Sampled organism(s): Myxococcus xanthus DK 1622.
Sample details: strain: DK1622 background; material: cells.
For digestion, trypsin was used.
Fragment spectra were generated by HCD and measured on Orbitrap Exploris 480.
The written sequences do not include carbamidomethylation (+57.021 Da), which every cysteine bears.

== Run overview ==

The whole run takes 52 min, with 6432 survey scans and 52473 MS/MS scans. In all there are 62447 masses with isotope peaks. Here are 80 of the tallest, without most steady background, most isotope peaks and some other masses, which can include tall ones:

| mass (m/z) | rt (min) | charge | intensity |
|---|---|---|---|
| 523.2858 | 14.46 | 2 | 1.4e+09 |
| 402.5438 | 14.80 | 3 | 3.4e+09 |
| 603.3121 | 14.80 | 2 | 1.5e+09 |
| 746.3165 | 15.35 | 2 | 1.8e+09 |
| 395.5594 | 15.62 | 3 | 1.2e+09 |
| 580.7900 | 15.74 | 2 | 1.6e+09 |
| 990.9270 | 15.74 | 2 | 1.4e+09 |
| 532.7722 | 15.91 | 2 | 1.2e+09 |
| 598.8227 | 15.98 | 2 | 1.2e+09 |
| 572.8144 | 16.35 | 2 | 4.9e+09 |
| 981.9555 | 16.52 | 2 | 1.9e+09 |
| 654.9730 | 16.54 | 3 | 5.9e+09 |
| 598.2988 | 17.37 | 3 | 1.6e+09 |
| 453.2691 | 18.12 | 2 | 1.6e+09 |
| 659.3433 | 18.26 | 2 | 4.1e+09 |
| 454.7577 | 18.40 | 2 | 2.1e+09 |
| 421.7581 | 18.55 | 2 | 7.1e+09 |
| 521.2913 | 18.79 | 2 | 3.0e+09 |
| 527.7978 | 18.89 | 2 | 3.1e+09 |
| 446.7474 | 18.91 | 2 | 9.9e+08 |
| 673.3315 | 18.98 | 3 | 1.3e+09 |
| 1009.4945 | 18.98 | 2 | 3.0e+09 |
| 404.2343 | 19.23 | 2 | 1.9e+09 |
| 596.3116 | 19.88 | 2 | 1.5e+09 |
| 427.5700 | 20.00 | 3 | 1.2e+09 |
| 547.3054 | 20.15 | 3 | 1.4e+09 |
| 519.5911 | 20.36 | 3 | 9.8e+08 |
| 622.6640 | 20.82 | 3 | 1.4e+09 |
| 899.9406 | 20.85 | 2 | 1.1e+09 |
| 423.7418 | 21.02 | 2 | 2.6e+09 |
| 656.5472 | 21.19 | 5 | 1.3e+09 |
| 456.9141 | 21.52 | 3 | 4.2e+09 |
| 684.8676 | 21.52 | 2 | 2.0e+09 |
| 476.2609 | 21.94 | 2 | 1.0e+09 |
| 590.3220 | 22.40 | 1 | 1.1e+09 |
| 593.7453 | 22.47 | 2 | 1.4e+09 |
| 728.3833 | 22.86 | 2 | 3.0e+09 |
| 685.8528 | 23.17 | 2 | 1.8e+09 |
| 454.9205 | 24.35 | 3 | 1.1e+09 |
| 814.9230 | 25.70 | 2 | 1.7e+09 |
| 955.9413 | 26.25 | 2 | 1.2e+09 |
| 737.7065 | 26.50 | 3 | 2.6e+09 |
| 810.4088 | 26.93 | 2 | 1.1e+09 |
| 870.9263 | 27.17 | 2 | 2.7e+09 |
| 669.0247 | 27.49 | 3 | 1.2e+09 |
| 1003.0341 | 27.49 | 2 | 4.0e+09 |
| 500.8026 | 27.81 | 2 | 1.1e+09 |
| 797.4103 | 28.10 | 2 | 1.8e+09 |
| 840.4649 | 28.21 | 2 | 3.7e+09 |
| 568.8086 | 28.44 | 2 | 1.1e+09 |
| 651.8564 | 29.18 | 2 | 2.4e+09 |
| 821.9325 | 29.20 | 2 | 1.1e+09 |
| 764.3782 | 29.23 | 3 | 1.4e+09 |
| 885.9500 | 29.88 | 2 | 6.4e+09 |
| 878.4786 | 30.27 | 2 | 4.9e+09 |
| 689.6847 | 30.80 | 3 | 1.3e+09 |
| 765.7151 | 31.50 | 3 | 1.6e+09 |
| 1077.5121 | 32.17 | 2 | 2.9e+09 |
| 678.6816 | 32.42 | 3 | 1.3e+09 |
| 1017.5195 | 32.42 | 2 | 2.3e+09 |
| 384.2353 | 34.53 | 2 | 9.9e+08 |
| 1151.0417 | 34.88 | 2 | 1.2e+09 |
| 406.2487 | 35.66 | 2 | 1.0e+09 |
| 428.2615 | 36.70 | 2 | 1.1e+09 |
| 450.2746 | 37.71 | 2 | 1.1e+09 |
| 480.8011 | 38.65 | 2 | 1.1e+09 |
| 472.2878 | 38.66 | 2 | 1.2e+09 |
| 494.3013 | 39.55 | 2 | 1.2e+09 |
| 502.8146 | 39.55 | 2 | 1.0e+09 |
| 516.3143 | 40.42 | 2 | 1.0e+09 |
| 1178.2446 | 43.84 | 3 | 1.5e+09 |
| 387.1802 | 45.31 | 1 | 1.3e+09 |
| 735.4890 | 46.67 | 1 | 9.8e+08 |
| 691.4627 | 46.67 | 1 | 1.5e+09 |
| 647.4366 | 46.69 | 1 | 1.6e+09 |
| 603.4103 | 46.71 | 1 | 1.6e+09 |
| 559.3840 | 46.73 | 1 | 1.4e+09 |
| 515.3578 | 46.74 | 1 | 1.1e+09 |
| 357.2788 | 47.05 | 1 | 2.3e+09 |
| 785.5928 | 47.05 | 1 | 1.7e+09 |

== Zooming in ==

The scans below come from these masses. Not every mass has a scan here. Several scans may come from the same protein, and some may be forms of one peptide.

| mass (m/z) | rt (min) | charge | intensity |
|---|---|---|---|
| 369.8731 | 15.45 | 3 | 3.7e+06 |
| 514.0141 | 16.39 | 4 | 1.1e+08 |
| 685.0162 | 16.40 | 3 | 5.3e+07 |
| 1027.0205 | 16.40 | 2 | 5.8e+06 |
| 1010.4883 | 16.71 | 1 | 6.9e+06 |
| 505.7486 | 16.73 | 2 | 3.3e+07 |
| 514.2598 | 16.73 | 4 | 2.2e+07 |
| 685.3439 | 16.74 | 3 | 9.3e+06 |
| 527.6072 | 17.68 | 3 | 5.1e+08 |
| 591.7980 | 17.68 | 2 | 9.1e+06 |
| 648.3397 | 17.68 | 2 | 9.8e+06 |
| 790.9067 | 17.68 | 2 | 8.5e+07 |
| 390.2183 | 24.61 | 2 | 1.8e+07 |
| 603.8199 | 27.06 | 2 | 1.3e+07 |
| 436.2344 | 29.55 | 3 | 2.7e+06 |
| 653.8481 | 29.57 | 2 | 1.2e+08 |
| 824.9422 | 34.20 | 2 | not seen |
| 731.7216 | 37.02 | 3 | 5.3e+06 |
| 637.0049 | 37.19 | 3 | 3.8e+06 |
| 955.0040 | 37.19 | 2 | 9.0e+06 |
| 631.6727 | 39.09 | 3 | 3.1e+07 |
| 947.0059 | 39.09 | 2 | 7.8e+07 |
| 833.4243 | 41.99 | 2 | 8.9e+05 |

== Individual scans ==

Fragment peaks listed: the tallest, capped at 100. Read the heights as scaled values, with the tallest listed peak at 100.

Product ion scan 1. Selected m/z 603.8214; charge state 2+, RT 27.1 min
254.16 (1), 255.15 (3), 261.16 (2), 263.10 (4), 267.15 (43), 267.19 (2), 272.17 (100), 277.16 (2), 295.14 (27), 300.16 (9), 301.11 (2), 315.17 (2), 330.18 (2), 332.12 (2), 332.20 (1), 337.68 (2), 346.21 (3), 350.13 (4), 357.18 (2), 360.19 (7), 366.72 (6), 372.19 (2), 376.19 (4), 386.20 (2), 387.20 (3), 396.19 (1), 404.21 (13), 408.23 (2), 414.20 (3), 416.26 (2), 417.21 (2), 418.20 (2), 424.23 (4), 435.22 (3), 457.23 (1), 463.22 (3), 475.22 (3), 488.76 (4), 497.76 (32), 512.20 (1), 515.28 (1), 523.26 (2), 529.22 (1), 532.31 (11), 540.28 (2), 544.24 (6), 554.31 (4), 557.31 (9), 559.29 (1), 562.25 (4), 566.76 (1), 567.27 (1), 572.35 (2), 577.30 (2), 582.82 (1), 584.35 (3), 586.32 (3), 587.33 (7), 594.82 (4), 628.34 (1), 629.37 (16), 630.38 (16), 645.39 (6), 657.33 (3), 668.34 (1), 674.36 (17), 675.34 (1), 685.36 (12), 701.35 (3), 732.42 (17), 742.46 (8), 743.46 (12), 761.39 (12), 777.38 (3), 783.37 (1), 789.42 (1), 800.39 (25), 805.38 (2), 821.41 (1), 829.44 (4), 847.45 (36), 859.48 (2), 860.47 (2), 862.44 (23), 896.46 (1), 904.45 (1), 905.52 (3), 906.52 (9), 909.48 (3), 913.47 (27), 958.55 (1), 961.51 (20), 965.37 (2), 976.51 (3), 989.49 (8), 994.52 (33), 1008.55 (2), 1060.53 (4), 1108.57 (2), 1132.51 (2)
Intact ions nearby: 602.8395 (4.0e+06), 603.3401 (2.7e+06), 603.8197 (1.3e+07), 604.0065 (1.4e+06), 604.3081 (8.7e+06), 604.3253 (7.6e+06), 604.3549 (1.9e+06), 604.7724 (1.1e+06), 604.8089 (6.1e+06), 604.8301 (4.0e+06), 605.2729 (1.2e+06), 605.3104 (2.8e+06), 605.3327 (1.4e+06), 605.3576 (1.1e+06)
Matches:
- [Acetyl]-GIFDSIKGEAK [99%]
Peak labels: 315.17 int KGE; 332.12 int FDS-H2O; 332.20 a3; 350.13 int FDS; 360.19 b3; 366.72 y7(2+); 376.19 int IFD; 386.20 y4-H2O; 404.21 y4; 424.23 y8(2+); 463.22 int IFDS; 475.22 b4; 488.76 y9-H2O(2+); 497.76 y9(2+); 515.28 y5-NH3; 532.31 y5; 544.24 b5-H2O; 554.31 y10(2+); 562.25 b5; 594.82 p-H2O(2+); 645.39 y6; 657.33 b6-H2O; 675.34 b6; 732.42 y7; 829.44 y8-H2O; 847.45 y8; 976.51 y9-H2O; 989.49 b9; 994.52 y9; 1060.53 b10

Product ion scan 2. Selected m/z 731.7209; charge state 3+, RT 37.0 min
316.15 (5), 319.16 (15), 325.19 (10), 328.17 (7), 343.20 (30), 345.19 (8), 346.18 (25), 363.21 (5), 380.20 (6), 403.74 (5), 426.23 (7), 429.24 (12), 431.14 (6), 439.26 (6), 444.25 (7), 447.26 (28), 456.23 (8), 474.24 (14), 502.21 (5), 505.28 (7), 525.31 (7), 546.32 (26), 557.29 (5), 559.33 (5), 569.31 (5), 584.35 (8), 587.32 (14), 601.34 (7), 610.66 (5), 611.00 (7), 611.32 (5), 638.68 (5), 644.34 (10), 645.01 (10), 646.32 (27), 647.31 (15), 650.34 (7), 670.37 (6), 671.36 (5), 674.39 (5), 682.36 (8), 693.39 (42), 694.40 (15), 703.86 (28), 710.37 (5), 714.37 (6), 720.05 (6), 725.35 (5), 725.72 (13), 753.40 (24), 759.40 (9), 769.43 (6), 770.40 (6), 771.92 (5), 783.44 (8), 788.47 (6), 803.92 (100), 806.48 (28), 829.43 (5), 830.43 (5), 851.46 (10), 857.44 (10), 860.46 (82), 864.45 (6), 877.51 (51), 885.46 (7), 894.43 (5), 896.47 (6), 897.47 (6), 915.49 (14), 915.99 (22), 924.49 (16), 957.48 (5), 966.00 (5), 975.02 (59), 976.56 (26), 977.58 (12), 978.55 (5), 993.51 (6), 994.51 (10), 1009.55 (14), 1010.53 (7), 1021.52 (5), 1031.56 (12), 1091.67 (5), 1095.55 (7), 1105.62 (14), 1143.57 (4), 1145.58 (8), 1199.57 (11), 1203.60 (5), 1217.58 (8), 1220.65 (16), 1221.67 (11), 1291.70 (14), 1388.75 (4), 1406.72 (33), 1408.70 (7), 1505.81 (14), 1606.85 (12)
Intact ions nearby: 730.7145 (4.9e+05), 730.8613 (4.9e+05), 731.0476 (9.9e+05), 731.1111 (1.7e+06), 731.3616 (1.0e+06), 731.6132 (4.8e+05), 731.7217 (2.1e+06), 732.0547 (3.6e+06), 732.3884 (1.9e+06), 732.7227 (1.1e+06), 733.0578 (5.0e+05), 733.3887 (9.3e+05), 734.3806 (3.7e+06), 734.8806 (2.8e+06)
Matches:
- MLTQLTVDADEVALFVKDGK [99%]
Peak labels: 316.15 int TVD; 319.16 y3; 325.19 int LTQ-H2O; 328.17 b3-H2O; 343.20 int LTQ; 346.18 b3; 403.74 y7(2+); 429.24 y4-H2O; 431.14 int DADE; 439.26 y8(2+); 444.25 int TQLT; 447.26 y4; 456.23 b4-H2O; 474.24 b4; 546.32 y5; 559.33 a5; 569.31 b5-H2O; 587.32 b5; 693.39 y6; 703.86 y13(2+); 725.72 p-H2O(3+); 753.40 y14(2+); 769.43 b7-H2O; 788.47 y7-H2O; 803.92 y15(2+); 806.48 y7; 851.46 y16-H2O(2+); 860.46 y16(2+); 877.51 y8; 915.49 y17-H2O(2+); 915.99 y17-H2O(2+) iso1; 924.49 y17(2+); 966.00 y18-H2O(2+); 975.02 y18(2+); 1031.56 y19(2+); 1105.62 y10; 1199.57 b11-H2O; 1217.58 b11; 1220.65 y11; 1406.72 y13; 1606.85 y15

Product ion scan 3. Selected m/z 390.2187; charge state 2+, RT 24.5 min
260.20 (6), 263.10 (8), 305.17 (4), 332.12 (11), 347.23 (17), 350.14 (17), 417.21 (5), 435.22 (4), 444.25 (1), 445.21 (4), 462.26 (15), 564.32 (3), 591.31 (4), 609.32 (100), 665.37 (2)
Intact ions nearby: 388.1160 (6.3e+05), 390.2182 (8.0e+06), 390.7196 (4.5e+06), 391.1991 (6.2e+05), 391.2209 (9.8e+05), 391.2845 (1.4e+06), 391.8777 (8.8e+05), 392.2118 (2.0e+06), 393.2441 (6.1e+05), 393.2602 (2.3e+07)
Matches:
- GIFDSIK [99%]
Peak labels: 260.20 y2; 263.10 int FD; 305.17 y5(2+); 332.12 int FDS-H2O; 347.23 y3; 350.14 int FDS; 444.25 y4-H2O; 462.26 y4; 591.31 y5-H2O; 609.32 y5

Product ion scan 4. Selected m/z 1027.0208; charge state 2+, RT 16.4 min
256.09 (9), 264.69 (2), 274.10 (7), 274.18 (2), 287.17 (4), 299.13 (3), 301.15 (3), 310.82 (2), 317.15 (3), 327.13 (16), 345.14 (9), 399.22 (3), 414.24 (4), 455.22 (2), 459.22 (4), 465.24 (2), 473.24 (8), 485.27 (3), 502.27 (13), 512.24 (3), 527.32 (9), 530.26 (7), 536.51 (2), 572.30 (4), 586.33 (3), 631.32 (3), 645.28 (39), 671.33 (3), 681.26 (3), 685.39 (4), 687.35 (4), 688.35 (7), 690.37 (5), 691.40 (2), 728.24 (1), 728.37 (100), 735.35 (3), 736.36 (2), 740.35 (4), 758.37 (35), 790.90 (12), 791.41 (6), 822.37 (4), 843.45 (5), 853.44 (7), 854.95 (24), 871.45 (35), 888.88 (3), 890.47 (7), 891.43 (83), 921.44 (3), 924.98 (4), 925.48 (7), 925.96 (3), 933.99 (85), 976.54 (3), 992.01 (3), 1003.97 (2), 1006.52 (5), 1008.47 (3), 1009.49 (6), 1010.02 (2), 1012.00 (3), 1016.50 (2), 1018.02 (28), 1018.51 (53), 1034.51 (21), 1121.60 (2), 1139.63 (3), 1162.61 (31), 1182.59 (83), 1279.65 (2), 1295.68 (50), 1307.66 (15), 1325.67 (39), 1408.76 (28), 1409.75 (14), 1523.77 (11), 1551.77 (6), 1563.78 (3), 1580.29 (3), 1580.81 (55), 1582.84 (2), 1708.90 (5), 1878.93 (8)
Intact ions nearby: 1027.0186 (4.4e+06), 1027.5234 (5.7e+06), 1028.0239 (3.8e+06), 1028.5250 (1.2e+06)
Matches:
- ADSAKGDIIYKYPENNVR [99%]
Peak labels: 256.09 b3-H2O; 274.10 b3; 274.18 y2; 287.17 int SAK; 301.15 int KGD; 317.15 a4; 327.13 b4-H2O; 345.14 b4; 399.22 int GDII; 414.24 int KGDI; 455.22 b5-H2O; 473.24 b5; 502.27 y4; 512.24 b6-H2O; 530.26 b6; 631.32 y5; 645.28 b7; 728.37 y6; 740.35 b8-H2O; 758.37 b8; 790.90 y13(2+); 853.44 b9-H2O; 854.95 y14(2+); 871.45 b9; 890.47 y15(2+); 891.43 y7; 924.98 y16-H2O(2+); 925.48 y16-NH3(2+); 933.99 y16(2+); 1006.52 a10; 1016.50 b10-H2O; 1018.02 p-H2O(2+); 1018.51 p-NH3(2+); 1034.51 b10; 1162.61 b11; 1182.59 y9; 1295.68 y10; 1307.66 b12-H2O; 1325.67 b12; 1408.76 y11; 1523.77 a14; 1551.77 b14; 1563.78 y13-NH3; 1580.81 y13; 1708.90 y14; 1878.93 b17

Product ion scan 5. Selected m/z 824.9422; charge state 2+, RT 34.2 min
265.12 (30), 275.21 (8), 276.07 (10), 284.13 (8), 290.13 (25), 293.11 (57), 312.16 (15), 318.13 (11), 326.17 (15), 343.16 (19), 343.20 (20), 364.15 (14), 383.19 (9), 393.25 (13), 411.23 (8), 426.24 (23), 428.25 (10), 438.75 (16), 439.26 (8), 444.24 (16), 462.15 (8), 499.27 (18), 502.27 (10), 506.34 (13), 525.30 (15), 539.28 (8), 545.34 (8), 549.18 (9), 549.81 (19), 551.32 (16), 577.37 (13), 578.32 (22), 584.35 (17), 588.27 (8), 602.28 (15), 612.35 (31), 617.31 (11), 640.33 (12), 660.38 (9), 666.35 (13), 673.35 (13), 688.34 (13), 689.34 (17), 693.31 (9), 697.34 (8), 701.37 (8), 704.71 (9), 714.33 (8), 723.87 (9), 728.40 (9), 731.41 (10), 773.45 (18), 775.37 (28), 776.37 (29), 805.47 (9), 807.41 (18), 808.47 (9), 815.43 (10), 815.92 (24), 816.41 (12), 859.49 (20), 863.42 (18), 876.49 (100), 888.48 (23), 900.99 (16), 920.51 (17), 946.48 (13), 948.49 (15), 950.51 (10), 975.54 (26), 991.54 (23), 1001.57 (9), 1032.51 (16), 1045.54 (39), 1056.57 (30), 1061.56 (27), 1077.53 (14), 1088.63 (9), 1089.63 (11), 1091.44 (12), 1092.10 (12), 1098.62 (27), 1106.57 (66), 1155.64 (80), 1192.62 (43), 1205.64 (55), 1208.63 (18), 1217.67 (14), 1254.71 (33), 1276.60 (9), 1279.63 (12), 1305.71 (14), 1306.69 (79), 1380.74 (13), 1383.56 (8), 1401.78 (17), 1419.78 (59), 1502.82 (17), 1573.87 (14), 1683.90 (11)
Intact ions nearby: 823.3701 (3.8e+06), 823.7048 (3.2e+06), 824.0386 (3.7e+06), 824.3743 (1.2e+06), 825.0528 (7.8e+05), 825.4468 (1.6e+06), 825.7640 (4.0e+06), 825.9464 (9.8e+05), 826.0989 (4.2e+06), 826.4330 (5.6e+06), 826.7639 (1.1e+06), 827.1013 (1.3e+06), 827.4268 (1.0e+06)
Matches:
- TQLTVDADEVALFVK [99%]
Peak labels: 326.17 b3-NH3; 343.20 b3; 393.25 y3; 426.24 b4-H2O; 444.24 b4; 506.34 y4; 525.30 b5-H2O; 577.37 y5; 640.33 b6-H2O; 805.47 y7; 815.92 p-H2O(2+); 920.51 y8; 991.54 y9; 1106.57 y10; 1205.64 y11; 1306.69 y12; 1401.78 y13-H2O; 1419.78 y13

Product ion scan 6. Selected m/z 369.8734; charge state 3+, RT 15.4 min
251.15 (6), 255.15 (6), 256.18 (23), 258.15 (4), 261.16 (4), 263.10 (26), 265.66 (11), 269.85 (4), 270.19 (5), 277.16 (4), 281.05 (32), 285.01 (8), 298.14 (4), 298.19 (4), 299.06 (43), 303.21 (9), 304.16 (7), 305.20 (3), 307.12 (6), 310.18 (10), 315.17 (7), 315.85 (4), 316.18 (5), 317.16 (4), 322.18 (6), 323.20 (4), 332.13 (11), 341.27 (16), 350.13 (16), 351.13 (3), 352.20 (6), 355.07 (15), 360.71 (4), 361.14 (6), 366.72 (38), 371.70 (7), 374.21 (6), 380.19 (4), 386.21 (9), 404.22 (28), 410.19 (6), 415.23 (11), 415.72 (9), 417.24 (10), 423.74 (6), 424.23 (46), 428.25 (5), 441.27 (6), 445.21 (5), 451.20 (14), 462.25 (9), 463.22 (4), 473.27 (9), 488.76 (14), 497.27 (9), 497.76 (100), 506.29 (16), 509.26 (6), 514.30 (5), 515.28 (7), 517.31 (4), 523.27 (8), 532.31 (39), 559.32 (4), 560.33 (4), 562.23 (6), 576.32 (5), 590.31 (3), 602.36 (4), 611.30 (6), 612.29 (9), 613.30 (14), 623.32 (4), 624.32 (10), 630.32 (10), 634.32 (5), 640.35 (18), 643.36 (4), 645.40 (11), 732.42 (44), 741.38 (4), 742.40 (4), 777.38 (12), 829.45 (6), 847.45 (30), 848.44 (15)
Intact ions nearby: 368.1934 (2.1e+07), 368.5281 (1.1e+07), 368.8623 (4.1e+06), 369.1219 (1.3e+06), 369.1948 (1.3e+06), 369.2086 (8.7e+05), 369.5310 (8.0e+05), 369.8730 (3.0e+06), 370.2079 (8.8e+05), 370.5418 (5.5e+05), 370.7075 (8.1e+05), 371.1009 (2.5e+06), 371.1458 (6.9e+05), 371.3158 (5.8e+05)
Against scan 1, the neutral mass is about 99.03 Da lighter. Shared peaks include that scan's y4, y5, y6, y7, y7(2+), y8, y8(2+) and y9(2+). Shifted by that mass: that scan's b3 to 261.16 (b2 here), b5 to 463.22 (b4 here).
Matches:
- IFDSIKGEAK [99%]
Peak labels: 258.15 y5-NH3(2+); 261.16 b2; 263.10 int FD; 315.17 int KGE; 323.20 y6(2+); 332.13 int FDS-H2O; 350.13 int FDS; 366.72 y7(2+); 386.21 y4-H2O; 404.22 y4; 415.23 y8-H2O(2+); 415.72 y8-NH3(2+); 424.23 y8(2+); 445.21 b4-H2O; 463.22 b4; 488.76 y9-H2O(2+); 497.76 y9(2+); 514.30 y5-H2O; 515.28 y5-NH3; 532.31 y5; 645.40 y6; 732.42 y7; 829.45 y8-H2O; 847.45 y8

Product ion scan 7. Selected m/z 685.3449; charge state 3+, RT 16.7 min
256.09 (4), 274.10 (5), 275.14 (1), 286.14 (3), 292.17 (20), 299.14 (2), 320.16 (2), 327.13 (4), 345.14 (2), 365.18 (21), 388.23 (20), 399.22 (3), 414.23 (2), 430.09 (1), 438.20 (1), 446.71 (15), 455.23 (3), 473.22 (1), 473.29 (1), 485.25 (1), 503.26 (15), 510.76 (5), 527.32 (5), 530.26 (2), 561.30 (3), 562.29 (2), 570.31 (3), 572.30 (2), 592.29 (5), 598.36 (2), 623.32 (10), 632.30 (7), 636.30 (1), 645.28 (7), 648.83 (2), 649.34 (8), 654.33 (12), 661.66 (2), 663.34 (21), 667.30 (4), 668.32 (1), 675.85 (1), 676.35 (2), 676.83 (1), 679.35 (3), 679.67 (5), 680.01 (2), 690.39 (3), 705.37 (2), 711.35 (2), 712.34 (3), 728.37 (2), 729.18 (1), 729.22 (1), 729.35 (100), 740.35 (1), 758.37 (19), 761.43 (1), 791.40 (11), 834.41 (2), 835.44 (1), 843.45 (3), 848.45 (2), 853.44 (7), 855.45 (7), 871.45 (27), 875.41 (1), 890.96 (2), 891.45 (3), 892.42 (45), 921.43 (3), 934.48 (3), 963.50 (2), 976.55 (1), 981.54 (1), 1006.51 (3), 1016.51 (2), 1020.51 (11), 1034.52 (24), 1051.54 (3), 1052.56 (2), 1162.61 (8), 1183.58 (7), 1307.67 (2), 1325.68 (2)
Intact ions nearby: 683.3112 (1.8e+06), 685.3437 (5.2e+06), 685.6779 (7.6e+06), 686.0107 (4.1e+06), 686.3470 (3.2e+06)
Relative to scan 4, the neutral mass is about 0.99 Da heavier. The peaks in common include scan 4's b4, b6, b7, b8, b9, b10, b11 and b12. Shifted by that mass: scan 4's y4 to 503.26, y5 to 632.30, y6 to 729.35, y7 to 892.42, y9 to 1183.58.
Matches:
- ADSAKGDIIYKYPEN[Deamidated]NVR [95%]
Peak labels: 256.09 b3-H2O; 274.10 b3; 286.14 int GDI; 292.17 int YK; 327.13 b4-H2O; 345.14 b4; 365.18 y6(2+); 388.23 y3; 399.22 int GDII; 414.23 int KGDI; 438.20 y7-NH3(2+); 446.71 y7(2+); 455.23 b5-H2O; 503.26 y4; 510.76 y8(2+); 530.26 b6; 592.29 y9(2+); 623.32 y16(3+); 632.30 y5; 645.28 b7; 648.83 y10(2+); 654.33 b12-H2O(2+); 661.66 y17(3+); 663.34 b12(2+); 679.35 p-H2O(3+); 679.67 p-NH3(3+); 705.37 y11(2+); 711.35 y6-H2O; 729.35 y6; 740.35 b8-H2O; 758.37 b8; 791.40 y13(2+); 843.45 a9; 853.44 b9-H2O; 855.45 y14(2+); 871.45 b9; 890.96 y15(2+); 892.42 y7; 934.48 y16(2+); 1016.51 b10-H2O; 1020.51 y8; 1034.52 b10; 1162.61 b11; 1183.58 y9; 1307.67 b12-H2O; 1325.68 b12

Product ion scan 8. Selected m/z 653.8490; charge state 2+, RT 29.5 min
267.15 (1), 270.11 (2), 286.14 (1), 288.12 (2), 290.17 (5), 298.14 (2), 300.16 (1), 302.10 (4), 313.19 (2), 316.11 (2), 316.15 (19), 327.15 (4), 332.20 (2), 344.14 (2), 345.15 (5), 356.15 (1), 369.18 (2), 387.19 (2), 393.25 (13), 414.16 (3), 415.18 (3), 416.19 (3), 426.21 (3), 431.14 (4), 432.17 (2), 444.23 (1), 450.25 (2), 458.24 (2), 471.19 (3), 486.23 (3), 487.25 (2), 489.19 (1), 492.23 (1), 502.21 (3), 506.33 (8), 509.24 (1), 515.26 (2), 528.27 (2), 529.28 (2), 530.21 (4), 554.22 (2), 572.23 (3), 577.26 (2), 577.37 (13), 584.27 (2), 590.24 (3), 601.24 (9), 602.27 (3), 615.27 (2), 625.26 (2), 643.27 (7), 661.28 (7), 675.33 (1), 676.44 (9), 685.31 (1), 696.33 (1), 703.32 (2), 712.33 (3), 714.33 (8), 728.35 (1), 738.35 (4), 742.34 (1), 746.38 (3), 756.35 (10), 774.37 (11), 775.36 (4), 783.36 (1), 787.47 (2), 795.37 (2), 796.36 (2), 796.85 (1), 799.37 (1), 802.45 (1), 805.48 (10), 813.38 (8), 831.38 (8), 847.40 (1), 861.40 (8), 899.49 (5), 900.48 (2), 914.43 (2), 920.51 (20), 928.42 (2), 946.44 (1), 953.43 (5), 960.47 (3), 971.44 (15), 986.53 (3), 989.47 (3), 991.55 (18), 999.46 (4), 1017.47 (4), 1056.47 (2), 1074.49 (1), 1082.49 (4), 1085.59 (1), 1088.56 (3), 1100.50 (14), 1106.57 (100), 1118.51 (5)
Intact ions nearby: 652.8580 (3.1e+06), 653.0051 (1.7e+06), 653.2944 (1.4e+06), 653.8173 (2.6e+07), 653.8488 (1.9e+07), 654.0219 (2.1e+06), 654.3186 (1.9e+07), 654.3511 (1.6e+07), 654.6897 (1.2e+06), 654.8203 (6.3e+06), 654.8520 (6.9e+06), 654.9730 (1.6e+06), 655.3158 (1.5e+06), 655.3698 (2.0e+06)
Against scan 5, this peptide measures about 342.19 Da lighter. The peaks in common include scan 5's y3, y4, y5, y7, y8, y9 and y10.
Matches:
- TVDADEVALFVK [99%]
Peak labels: 286.14 int VDA; 298.14 b3-H2O; 300.16 int EVA; 302.10 int DAD; 316.15 b3; 332.20 int ALF; 344.14 int DEV; 369.18 b4-H2O; 387.19 b4; 393.25 y3; 415.18 int ADEV; 431.14 int DADE; 502.21 b5; 506.33 y4; 577.37 y5; 676.44 y6; 787.47 y7-H2O; 805.48 y7; 920.51 y8; 991.55 y9; 1088.56 y10-H2O; 1106.57 y10

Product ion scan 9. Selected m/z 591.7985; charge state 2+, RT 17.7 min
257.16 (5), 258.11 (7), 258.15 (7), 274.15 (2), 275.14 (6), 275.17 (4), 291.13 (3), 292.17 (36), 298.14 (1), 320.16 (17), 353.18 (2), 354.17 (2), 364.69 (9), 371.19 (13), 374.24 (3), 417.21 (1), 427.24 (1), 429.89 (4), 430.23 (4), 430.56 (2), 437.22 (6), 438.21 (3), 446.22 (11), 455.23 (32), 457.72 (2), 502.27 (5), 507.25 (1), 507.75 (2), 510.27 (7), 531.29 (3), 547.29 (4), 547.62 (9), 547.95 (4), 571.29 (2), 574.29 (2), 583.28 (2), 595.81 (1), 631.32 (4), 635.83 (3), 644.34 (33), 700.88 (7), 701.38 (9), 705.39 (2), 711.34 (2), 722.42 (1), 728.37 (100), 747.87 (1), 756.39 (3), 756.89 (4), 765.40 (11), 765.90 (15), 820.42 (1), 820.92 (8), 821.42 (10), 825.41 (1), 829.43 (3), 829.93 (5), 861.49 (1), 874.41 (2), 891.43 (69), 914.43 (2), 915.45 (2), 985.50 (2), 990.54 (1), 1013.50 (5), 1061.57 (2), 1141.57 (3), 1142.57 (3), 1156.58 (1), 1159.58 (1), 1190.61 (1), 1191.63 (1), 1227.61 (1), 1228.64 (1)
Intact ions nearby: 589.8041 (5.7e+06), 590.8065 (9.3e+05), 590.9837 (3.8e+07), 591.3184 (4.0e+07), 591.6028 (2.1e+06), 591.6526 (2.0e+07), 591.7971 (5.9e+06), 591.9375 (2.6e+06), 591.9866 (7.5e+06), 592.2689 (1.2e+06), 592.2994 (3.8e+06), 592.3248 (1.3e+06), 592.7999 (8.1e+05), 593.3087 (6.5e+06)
Relative to scan 4, this peptide measures about 870.44 Da lighter. Recurring here: scan 4's y4, y5, y6 and y7. Shifted by that mass: scan 4's b11 to 292.17 (b2 here), b12 to 455.23 (b3 here).
Matches:
- YKYPENNVR [99%]
Peak labels: 257.16 y2-NH3; 274.15 b2-H2O; 275.14 b2-NH3; 292.17 b2; 364.69 y6(2+); 427.24 a3; 437.22 b3-H2O; 446.22 y7(2+); 455.23 b3; 502.27 y4; 510.27 y8(2+); 583.28 p-NH3(2+); 631.32 y5; 711.34 y6-NH3; 728.37 y6; 874.41 y7-NH3; 891.43 y7

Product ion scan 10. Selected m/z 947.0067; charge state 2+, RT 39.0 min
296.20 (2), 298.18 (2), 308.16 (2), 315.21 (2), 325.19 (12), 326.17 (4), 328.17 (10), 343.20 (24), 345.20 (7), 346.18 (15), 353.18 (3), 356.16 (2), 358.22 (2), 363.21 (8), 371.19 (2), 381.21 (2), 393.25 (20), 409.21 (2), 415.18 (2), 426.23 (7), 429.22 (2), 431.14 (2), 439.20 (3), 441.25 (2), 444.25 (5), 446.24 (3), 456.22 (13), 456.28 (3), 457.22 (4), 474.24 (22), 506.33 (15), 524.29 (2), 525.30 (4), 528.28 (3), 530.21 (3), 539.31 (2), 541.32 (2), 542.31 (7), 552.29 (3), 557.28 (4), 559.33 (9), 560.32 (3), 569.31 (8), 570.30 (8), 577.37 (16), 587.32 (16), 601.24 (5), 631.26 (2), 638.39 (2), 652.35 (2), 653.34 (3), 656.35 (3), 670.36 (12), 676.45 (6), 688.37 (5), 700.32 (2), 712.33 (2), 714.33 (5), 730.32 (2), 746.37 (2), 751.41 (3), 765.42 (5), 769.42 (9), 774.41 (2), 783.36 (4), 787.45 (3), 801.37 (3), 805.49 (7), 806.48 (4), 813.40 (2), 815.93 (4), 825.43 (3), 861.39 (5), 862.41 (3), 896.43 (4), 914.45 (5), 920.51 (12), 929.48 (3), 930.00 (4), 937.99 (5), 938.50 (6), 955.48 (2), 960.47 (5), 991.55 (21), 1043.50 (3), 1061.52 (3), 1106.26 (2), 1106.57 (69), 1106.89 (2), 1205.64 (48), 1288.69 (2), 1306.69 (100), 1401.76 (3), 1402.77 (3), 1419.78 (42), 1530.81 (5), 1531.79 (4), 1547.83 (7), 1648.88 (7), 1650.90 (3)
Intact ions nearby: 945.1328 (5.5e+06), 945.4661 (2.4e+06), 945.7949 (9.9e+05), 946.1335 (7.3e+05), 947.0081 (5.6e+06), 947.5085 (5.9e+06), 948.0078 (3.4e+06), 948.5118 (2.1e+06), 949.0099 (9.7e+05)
Compared with scan 5, this peptide measures about 244.13 Da heavier. The peaks in common include scan 5's y4, y5, y8, y9, y10, y11, y12 and y13. Shifted by that mass: that scan's b3 to 587.32 (b5 here), b4 to 688.37 (b6 here).
Matches:
- MLTQLTVDADEVALFVK [99%]
Peak labels: 325.19 int LTQ-H2O; 328.17 b3-H2O; 343.20 int LTQ; 346.18 b3; 393.25 y3; 415.18 int ADEV; 431.14 int DADE; 444.25 int TQLT; 446.24 a4; 456.28 int LTQL; 474.24 b4; 506.33 y4; 559.33 a5; 569.31 b5-H2O; 570.30 b5-NH3; 577.37 y5; 587.32 b5; 670.36 b6-H2O; 676.45 y6; 688.37 b6; 765.42 y14-H2O(2+); 769.42 b7-H2O; 774.41 y14(2+); 805.49 y7; 815.93 y15-H2O(2+); 920.51 y8; 938.50 p-NH3(2+); 991.55 y9; 1106.57 y10; 1205.64 y11; 1288.69 y12-H2O; 1306.69 y12; 1401.76 y13-H2O; 1402.77 y13-H2O iso1; 1419.78 y13; 1530.81 y14-NH3; 1547.83 y14; 1648.88 y15

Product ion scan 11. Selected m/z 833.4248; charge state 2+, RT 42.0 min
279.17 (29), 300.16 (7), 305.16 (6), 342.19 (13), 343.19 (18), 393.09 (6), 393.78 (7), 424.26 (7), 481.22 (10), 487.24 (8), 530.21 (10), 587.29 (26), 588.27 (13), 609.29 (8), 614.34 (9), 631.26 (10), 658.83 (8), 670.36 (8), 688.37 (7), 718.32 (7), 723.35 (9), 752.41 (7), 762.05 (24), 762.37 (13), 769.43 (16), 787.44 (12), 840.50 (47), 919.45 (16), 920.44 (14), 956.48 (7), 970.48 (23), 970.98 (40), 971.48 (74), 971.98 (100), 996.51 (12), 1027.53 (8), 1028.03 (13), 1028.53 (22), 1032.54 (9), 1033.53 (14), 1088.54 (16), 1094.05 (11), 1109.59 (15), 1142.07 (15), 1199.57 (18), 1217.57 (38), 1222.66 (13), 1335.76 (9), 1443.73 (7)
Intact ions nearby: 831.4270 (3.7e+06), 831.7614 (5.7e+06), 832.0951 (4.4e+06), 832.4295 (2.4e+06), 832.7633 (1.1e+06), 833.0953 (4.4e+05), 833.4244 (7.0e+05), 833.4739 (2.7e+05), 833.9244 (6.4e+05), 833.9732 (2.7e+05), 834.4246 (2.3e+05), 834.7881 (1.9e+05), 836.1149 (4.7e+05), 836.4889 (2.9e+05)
Matches:
- MLTQLTVDADEVALF [90%]
Peak labels: 279.17 y2; 670.36 b6-H2O; 688.37 b6; 769.43 b7-H2O; 787.44 b7; 956.48 b9-NH3; 1088.54 b10; 1199.57 b11-H2O; 1217.57 b11

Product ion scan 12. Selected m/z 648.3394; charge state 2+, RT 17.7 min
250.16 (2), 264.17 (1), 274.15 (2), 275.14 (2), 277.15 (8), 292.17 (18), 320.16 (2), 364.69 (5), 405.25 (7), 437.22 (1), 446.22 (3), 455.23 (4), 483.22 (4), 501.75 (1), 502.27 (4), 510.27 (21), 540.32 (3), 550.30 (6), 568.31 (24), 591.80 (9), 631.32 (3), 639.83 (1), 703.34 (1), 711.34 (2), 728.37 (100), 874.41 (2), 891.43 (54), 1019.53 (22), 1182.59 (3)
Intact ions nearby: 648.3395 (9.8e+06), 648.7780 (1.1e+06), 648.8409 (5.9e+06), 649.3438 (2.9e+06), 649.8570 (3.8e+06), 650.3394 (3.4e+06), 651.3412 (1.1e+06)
Compared with scan 9, the neutral mass is about 113.08 Da heavier. The two peak together, so the shorter may have broken off the longer in the ion source. Recurring here: scan 9's y4, y5, y6, y6(2+), y7, y7(2+) and y8(2+). Moved by the same mass: scan 9's b2 to 405.25 (b3 here), b3 to 568.31 (b4 here).
Matches:
- IYKYPENNVR [99%]
Peak labels: 264.17 int YK-CO; 277.15 b2; 292.17 int YK; 364.69 y6(2+); 405.25 b3; 437.22 y7-H2O(2+); 446.22 y7(2+); 455.23 int YKY; 501.75 y8-NH3(2+); 502.27 y4; 510.27 y8(2+); 540.32 a4; 550.30 b4-H2O; 568.31 b4; 591.80 y9(2+); 631.32 y5; 639.83 p-NH3(2+); 711.34 y6-NH3; 728.37 y6; 874.41 y7-NH3; 891.43 y7; 1019.53 y8; 1182.59 y9

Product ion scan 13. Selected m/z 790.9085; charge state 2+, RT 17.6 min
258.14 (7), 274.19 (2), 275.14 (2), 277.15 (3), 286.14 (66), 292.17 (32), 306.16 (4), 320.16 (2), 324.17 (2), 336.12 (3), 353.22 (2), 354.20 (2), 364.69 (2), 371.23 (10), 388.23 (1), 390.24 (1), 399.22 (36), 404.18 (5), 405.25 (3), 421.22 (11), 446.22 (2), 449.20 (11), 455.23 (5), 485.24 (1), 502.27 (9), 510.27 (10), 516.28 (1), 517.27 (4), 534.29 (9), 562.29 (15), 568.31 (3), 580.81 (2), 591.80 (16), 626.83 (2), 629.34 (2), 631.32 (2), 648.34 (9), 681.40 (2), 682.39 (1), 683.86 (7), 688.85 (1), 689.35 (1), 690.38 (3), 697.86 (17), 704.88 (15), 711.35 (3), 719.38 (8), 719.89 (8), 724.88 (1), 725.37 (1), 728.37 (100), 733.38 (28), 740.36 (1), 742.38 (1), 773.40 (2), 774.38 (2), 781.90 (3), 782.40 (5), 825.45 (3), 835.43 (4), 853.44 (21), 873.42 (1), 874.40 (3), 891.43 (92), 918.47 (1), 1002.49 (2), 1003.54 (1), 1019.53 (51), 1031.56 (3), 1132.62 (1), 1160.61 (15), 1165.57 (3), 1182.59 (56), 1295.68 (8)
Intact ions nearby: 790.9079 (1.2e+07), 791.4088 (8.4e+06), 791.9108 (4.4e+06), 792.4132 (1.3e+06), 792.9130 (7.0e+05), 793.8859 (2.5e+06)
Relative to scan 12, this peptide measures about 285.14 Da heavier. The two peak together, so the shorter may have broken off the longer in the ion source. The peaks in common include scan 12's y6, y6(2+), y7, y7(2+), y8, y8(2+), y9 and y9(2+). Moved by the same mass: that scan's b2 to 562.29 (b5 here), b3 to 690.38 (b6 here), b4 to 853.44 (b7 here).
Matches:
- GDIIYKYPENNVR [99%]
Peak labels: 258.14 a3; 274.19 y2; 277.15 int IY; 286.14 b3; 292.17 int YK; 364.69 y6(2+); 371.23 a4; 388.23 y3; 390.24 int IIY; 399.22 b4; 405.25 int IYK; 446.22 y7(2+); 455.23 int YKY; 485.24 y4-NH3; 502.27 y4; 510.27 y8(2+); 534.29 a5; 562.29 b5; 568.31 int IYKY; 591.80 y9(2+); 631.32 y5; 648.34 y10(2+); 690.38 b6; 704.88 y11(2+); 711.35 y6-NH3; 728.37 y6; 781.90 p-H2O(2+); 782.40 p-H2O(2+) iso1; 825.45 a7; 835.43 b7-H2O; 853.44 b7; 873.42 y7-H2O; 874.40 y7-NH3; 891.43 y7; 1002.49 y8-NH3; 1019.53 y8; 1165.57 y9-NH3; 1182.59 y9; 1295.68 y10

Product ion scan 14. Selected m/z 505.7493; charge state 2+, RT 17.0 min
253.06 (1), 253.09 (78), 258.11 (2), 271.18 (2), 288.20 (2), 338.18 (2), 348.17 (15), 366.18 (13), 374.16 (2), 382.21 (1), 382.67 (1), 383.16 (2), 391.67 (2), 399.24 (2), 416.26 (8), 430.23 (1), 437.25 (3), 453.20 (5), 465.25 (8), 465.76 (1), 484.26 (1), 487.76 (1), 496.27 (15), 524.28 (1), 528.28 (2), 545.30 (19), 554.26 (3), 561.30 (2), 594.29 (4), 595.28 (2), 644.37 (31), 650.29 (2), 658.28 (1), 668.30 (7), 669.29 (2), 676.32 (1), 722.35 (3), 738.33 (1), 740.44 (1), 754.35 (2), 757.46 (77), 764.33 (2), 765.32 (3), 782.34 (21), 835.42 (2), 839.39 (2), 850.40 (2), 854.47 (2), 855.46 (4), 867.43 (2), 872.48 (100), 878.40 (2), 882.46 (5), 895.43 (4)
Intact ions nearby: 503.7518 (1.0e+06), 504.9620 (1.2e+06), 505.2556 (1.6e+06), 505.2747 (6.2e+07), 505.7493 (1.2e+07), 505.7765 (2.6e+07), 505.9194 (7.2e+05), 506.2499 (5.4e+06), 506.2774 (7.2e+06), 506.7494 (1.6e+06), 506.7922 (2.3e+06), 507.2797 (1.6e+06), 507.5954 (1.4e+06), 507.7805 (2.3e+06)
Matches:
- HSLDTNNIP [85%]
Peak labels: 338.18 b3; 382.67 b7-H2O(2+); 383.16 b7-NH3(2+); 391.67 b7(2+); 453.20 b4; 554.26 b5; 650.29 b6-H2O; 668.30 b6; 754.35 a7; 764.33 b7-H2O; 765.32 b7-NH3; 782.34 b7; 867.43 a8; 878.40 b8-NH3; 895.43 b8

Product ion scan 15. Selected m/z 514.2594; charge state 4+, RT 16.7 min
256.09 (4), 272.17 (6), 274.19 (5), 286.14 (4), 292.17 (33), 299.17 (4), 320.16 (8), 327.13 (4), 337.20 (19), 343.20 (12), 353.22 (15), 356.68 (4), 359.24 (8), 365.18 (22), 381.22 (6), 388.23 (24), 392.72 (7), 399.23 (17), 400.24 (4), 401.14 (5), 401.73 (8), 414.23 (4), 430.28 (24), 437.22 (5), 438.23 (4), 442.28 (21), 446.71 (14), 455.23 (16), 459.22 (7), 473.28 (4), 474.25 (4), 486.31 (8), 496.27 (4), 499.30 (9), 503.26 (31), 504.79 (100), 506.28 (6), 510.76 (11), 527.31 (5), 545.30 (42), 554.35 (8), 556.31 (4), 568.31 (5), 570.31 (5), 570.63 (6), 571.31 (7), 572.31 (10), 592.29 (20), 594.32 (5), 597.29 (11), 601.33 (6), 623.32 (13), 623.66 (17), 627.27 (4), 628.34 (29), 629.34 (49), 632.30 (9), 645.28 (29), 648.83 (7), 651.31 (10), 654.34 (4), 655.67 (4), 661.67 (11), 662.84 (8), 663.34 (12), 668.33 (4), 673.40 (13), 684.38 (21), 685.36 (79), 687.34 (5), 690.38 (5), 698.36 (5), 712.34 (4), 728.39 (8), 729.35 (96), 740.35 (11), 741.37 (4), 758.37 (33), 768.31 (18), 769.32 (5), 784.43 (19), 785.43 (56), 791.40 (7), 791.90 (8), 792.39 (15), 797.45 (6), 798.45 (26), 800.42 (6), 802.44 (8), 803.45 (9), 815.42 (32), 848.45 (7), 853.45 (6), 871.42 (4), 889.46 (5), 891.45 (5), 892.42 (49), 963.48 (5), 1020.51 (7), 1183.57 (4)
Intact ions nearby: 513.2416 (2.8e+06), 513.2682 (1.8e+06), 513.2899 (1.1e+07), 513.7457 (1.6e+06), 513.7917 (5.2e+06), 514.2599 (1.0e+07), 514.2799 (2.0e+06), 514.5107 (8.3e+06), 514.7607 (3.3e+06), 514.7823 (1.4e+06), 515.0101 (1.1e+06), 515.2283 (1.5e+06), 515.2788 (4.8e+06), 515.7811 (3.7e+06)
The same neutral mass as scan 7, at another charge and at about the same time. Recurring here: scan 7's y8, y8(2+), y9, y9(2+), y10(2+), y13(2+), y16(3+) and y17(3+).
Matches:
- ADSAKGDIIYKYPEN[Deamidated]NVR [95%]
Peak labels: 256.09 b3-H2O; 274.19 y2; 286.14 int GDI; 327.13 b4-H2O; 365.18 y6(2+); 388.23 y3; 414.23 int KGDI; 446.71 y7(2+); 455.23 b5-H2O; 503.26 y4; 510.76 y8(2+); 568.31 int IYKY; 570.63 y14(3+); 592.29 y9(2+); 594.32 y15(3+); 623.32 y16(3+); 623.66 y16(3+) iso1; 627.27 b7-H2O; 632.30 y5; 645.28 b7; 648.83 y10(2+); 654.34 b12-H2O(2+); 661.67 y17(3+); 663.34 b12(2+); 729.35 y6; 740.35 b8-H2O; 758.37 b8; 791.40 y13(2+); 791.90 y13(2+) iso1; 892.42 y7; 1020.51 y8; 1183.57 y9

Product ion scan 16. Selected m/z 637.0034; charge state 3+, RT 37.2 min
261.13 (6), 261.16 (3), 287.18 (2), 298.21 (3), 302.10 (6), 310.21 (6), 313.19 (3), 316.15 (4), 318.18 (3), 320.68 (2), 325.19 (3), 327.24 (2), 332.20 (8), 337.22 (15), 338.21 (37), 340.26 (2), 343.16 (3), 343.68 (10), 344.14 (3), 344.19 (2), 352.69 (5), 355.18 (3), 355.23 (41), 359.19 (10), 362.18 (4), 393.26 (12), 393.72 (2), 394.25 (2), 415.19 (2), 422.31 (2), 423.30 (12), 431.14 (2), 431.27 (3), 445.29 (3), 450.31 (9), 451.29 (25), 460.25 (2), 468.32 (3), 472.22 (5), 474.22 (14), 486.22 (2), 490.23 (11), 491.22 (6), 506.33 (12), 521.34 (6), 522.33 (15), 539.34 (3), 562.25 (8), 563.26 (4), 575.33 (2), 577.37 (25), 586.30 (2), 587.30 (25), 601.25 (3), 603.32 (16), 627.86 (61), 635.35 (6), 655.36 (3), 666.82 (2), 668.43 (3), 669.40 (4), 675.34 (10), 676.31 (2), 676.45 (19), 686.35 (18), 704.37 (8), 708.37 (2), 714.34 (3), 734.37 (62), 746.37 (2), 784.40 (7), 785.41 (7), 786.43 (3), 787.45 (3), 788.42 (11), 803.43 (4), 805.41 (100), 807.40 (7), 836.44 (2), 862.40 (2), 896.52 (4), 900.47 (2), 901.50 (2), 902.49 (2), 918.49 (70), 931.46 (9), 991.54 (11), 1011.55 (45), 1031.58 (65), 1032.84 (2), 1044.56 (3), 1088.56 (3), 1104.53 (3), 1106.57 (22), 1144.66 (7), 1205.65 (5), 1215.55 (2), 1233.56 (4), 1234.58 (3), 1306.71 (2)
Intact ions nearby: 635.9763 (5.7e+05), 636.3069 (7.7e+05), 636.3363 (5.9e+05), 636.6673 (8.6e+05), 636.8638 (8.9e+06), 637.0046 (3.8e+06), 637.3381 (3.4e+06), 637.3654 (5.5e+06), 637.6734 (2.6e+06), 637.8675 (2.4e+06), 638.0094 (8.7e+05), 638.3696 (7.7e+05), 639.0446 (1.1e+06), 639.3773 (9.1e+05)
Against scan 10, this peptide measures about 15.99 Da heavier. Recurring here: scan 10's y3, y4, y5, y6, y9, y10, y11 and y12. Shifted by that mass: that scan's b3 to 362.18, b4 to 490.23, b5 to 603.32, b6 to 704.37.
Matches:
- M[Oxidation]LTQLTVDADEVALFVK [99%]
Peak labels: 261.13 b2; 362.18 b3; 393.26 y3; 472.22 b4-H2O; 490.23 b4; 506.33 y4; 577.37 y5; 586.30 b5-NH3; 603.32 b5; 676.45 y6; 686.35 b6-H2O; 704.37 b6; 785.41 b7-H2O; 803.43 b7; 902.49 y8-H2O; 991.54 y9; 1088.56 y10-H2O; 1104.53 b10; 1106.57 y10; 1205.65 y11; 1215.55 b11-H2O; 1233.56 b11; 1306.71 y12
Likely also present: QLLLAFLDDPK [z=2] - 355.23 b3; 359.19 y3; 468.32 b4; 474.22 y4; 587.30 y5; 734.37 y6; 805.41 y7; 918.49 y8; 1031.58 y9; 1144.66 y10

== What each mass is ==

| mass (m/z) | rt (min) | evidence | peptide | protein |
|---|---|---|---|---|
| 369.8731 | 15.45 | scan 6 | IFDSIKGEAK | Antifreeze protein (Q1D0V2) |
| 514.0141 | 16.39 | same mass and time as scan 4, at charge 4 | ADSAKGDIIYKYPENNVR | Antifreeze protein (Q1D0V2) |
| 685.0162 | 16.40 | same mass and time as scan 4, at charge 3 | ADSAKGDIIYKYPENNVR | Antifreeze protein (Q1D0V2) |
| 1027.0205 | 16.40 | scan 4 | ADSAKGDIIYKYPENNVR | Antifreeze protein (Q1D0V2) |
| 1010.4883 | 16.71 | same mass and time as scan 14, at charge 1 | HSLDTNNIP | Antifreeze protein (Q1D0V2) |
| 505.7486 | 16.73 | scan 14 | HSLDTNNIP | Antifreeze protein (Q1D0V2) |
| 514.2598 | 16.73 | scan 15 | ADSAKGDIIYKYPEN[Deamidated]NVR | Antifreeze protein (Q1D0V2) |
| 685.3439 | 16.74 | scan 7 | ADSAKGDIIYKYPEN[Deamidated]NVR | Antifreeze protein (Q1D0V2) |
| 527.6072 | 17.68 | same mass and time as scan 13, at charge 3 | GDIIYKYPENNVR | Antifreeze protein (Q1D0V2) |
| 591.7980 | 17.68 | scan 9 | YKYPENNVR | Antifreeze protein (Q1D0V2) |
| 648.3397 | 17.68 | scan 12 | IYKYPENNVR | Antifreeze protein (Q1D0V2) |
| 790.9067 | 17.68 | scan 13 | GDIIYKYPENNVR | Antifreeze protein (Q1D0V2) |
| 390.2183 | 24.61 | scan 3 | GIFDSIK | Antifreeze protein (Q1D0V2) |
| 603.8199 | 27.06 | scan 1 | [Acetyl]-GIFDSIKGEAK | Antifreeze protein (Q1D0V2) |
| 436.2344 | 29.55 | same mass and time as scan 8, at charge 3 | TVDADEVALFVK | Antifreeze protein (Q1D0V2) |
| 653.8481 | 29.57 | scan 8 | TVDADEVALFVK | Antifreeze protein (Q1D0V2) |
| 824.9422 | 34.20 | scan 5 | TQLTVDADEVALFVK | Antifreeze protein (Q1D0V2) |
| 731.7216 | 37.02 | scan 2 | MLTQLTVDADEVALFVKDGK | Antifreeze protein (Q1D0V2) |
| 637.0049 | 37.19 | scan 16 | M[Oxidation]LTQLTVDADEVALFVK | Antifreeze protein (Q1D0V2) |
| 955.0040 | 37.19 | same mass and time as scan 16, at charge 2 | M[Oxidation]LTQLTVDADEVALFVK | Antifreeze protein (Q1D0V2) |
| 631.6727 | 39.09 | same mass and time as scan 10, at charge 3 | MLTQLTVDADEVALFVK | Antifreeze protein (Q1D0V2) |
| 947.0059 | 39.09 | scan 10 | MLTQLTVDADEVALFVK | Antifreeze protein (Q1D0V2) |
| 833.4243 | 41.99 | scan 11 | MLTQLTVDADEVALF | Antifreeze protein (Q1D0V2) |

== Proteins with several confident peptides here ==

- Scans 1, 2, 3, 4, 5, 6, 7, 8, 9, 10, 11, 12, 13, 14, 15 and 16: 13 peptides of Antifreeze protein (MXAN_5582, Q1D0V2). These scans cover residues 2-12, 19-56 and 66-74 of its 349 residues.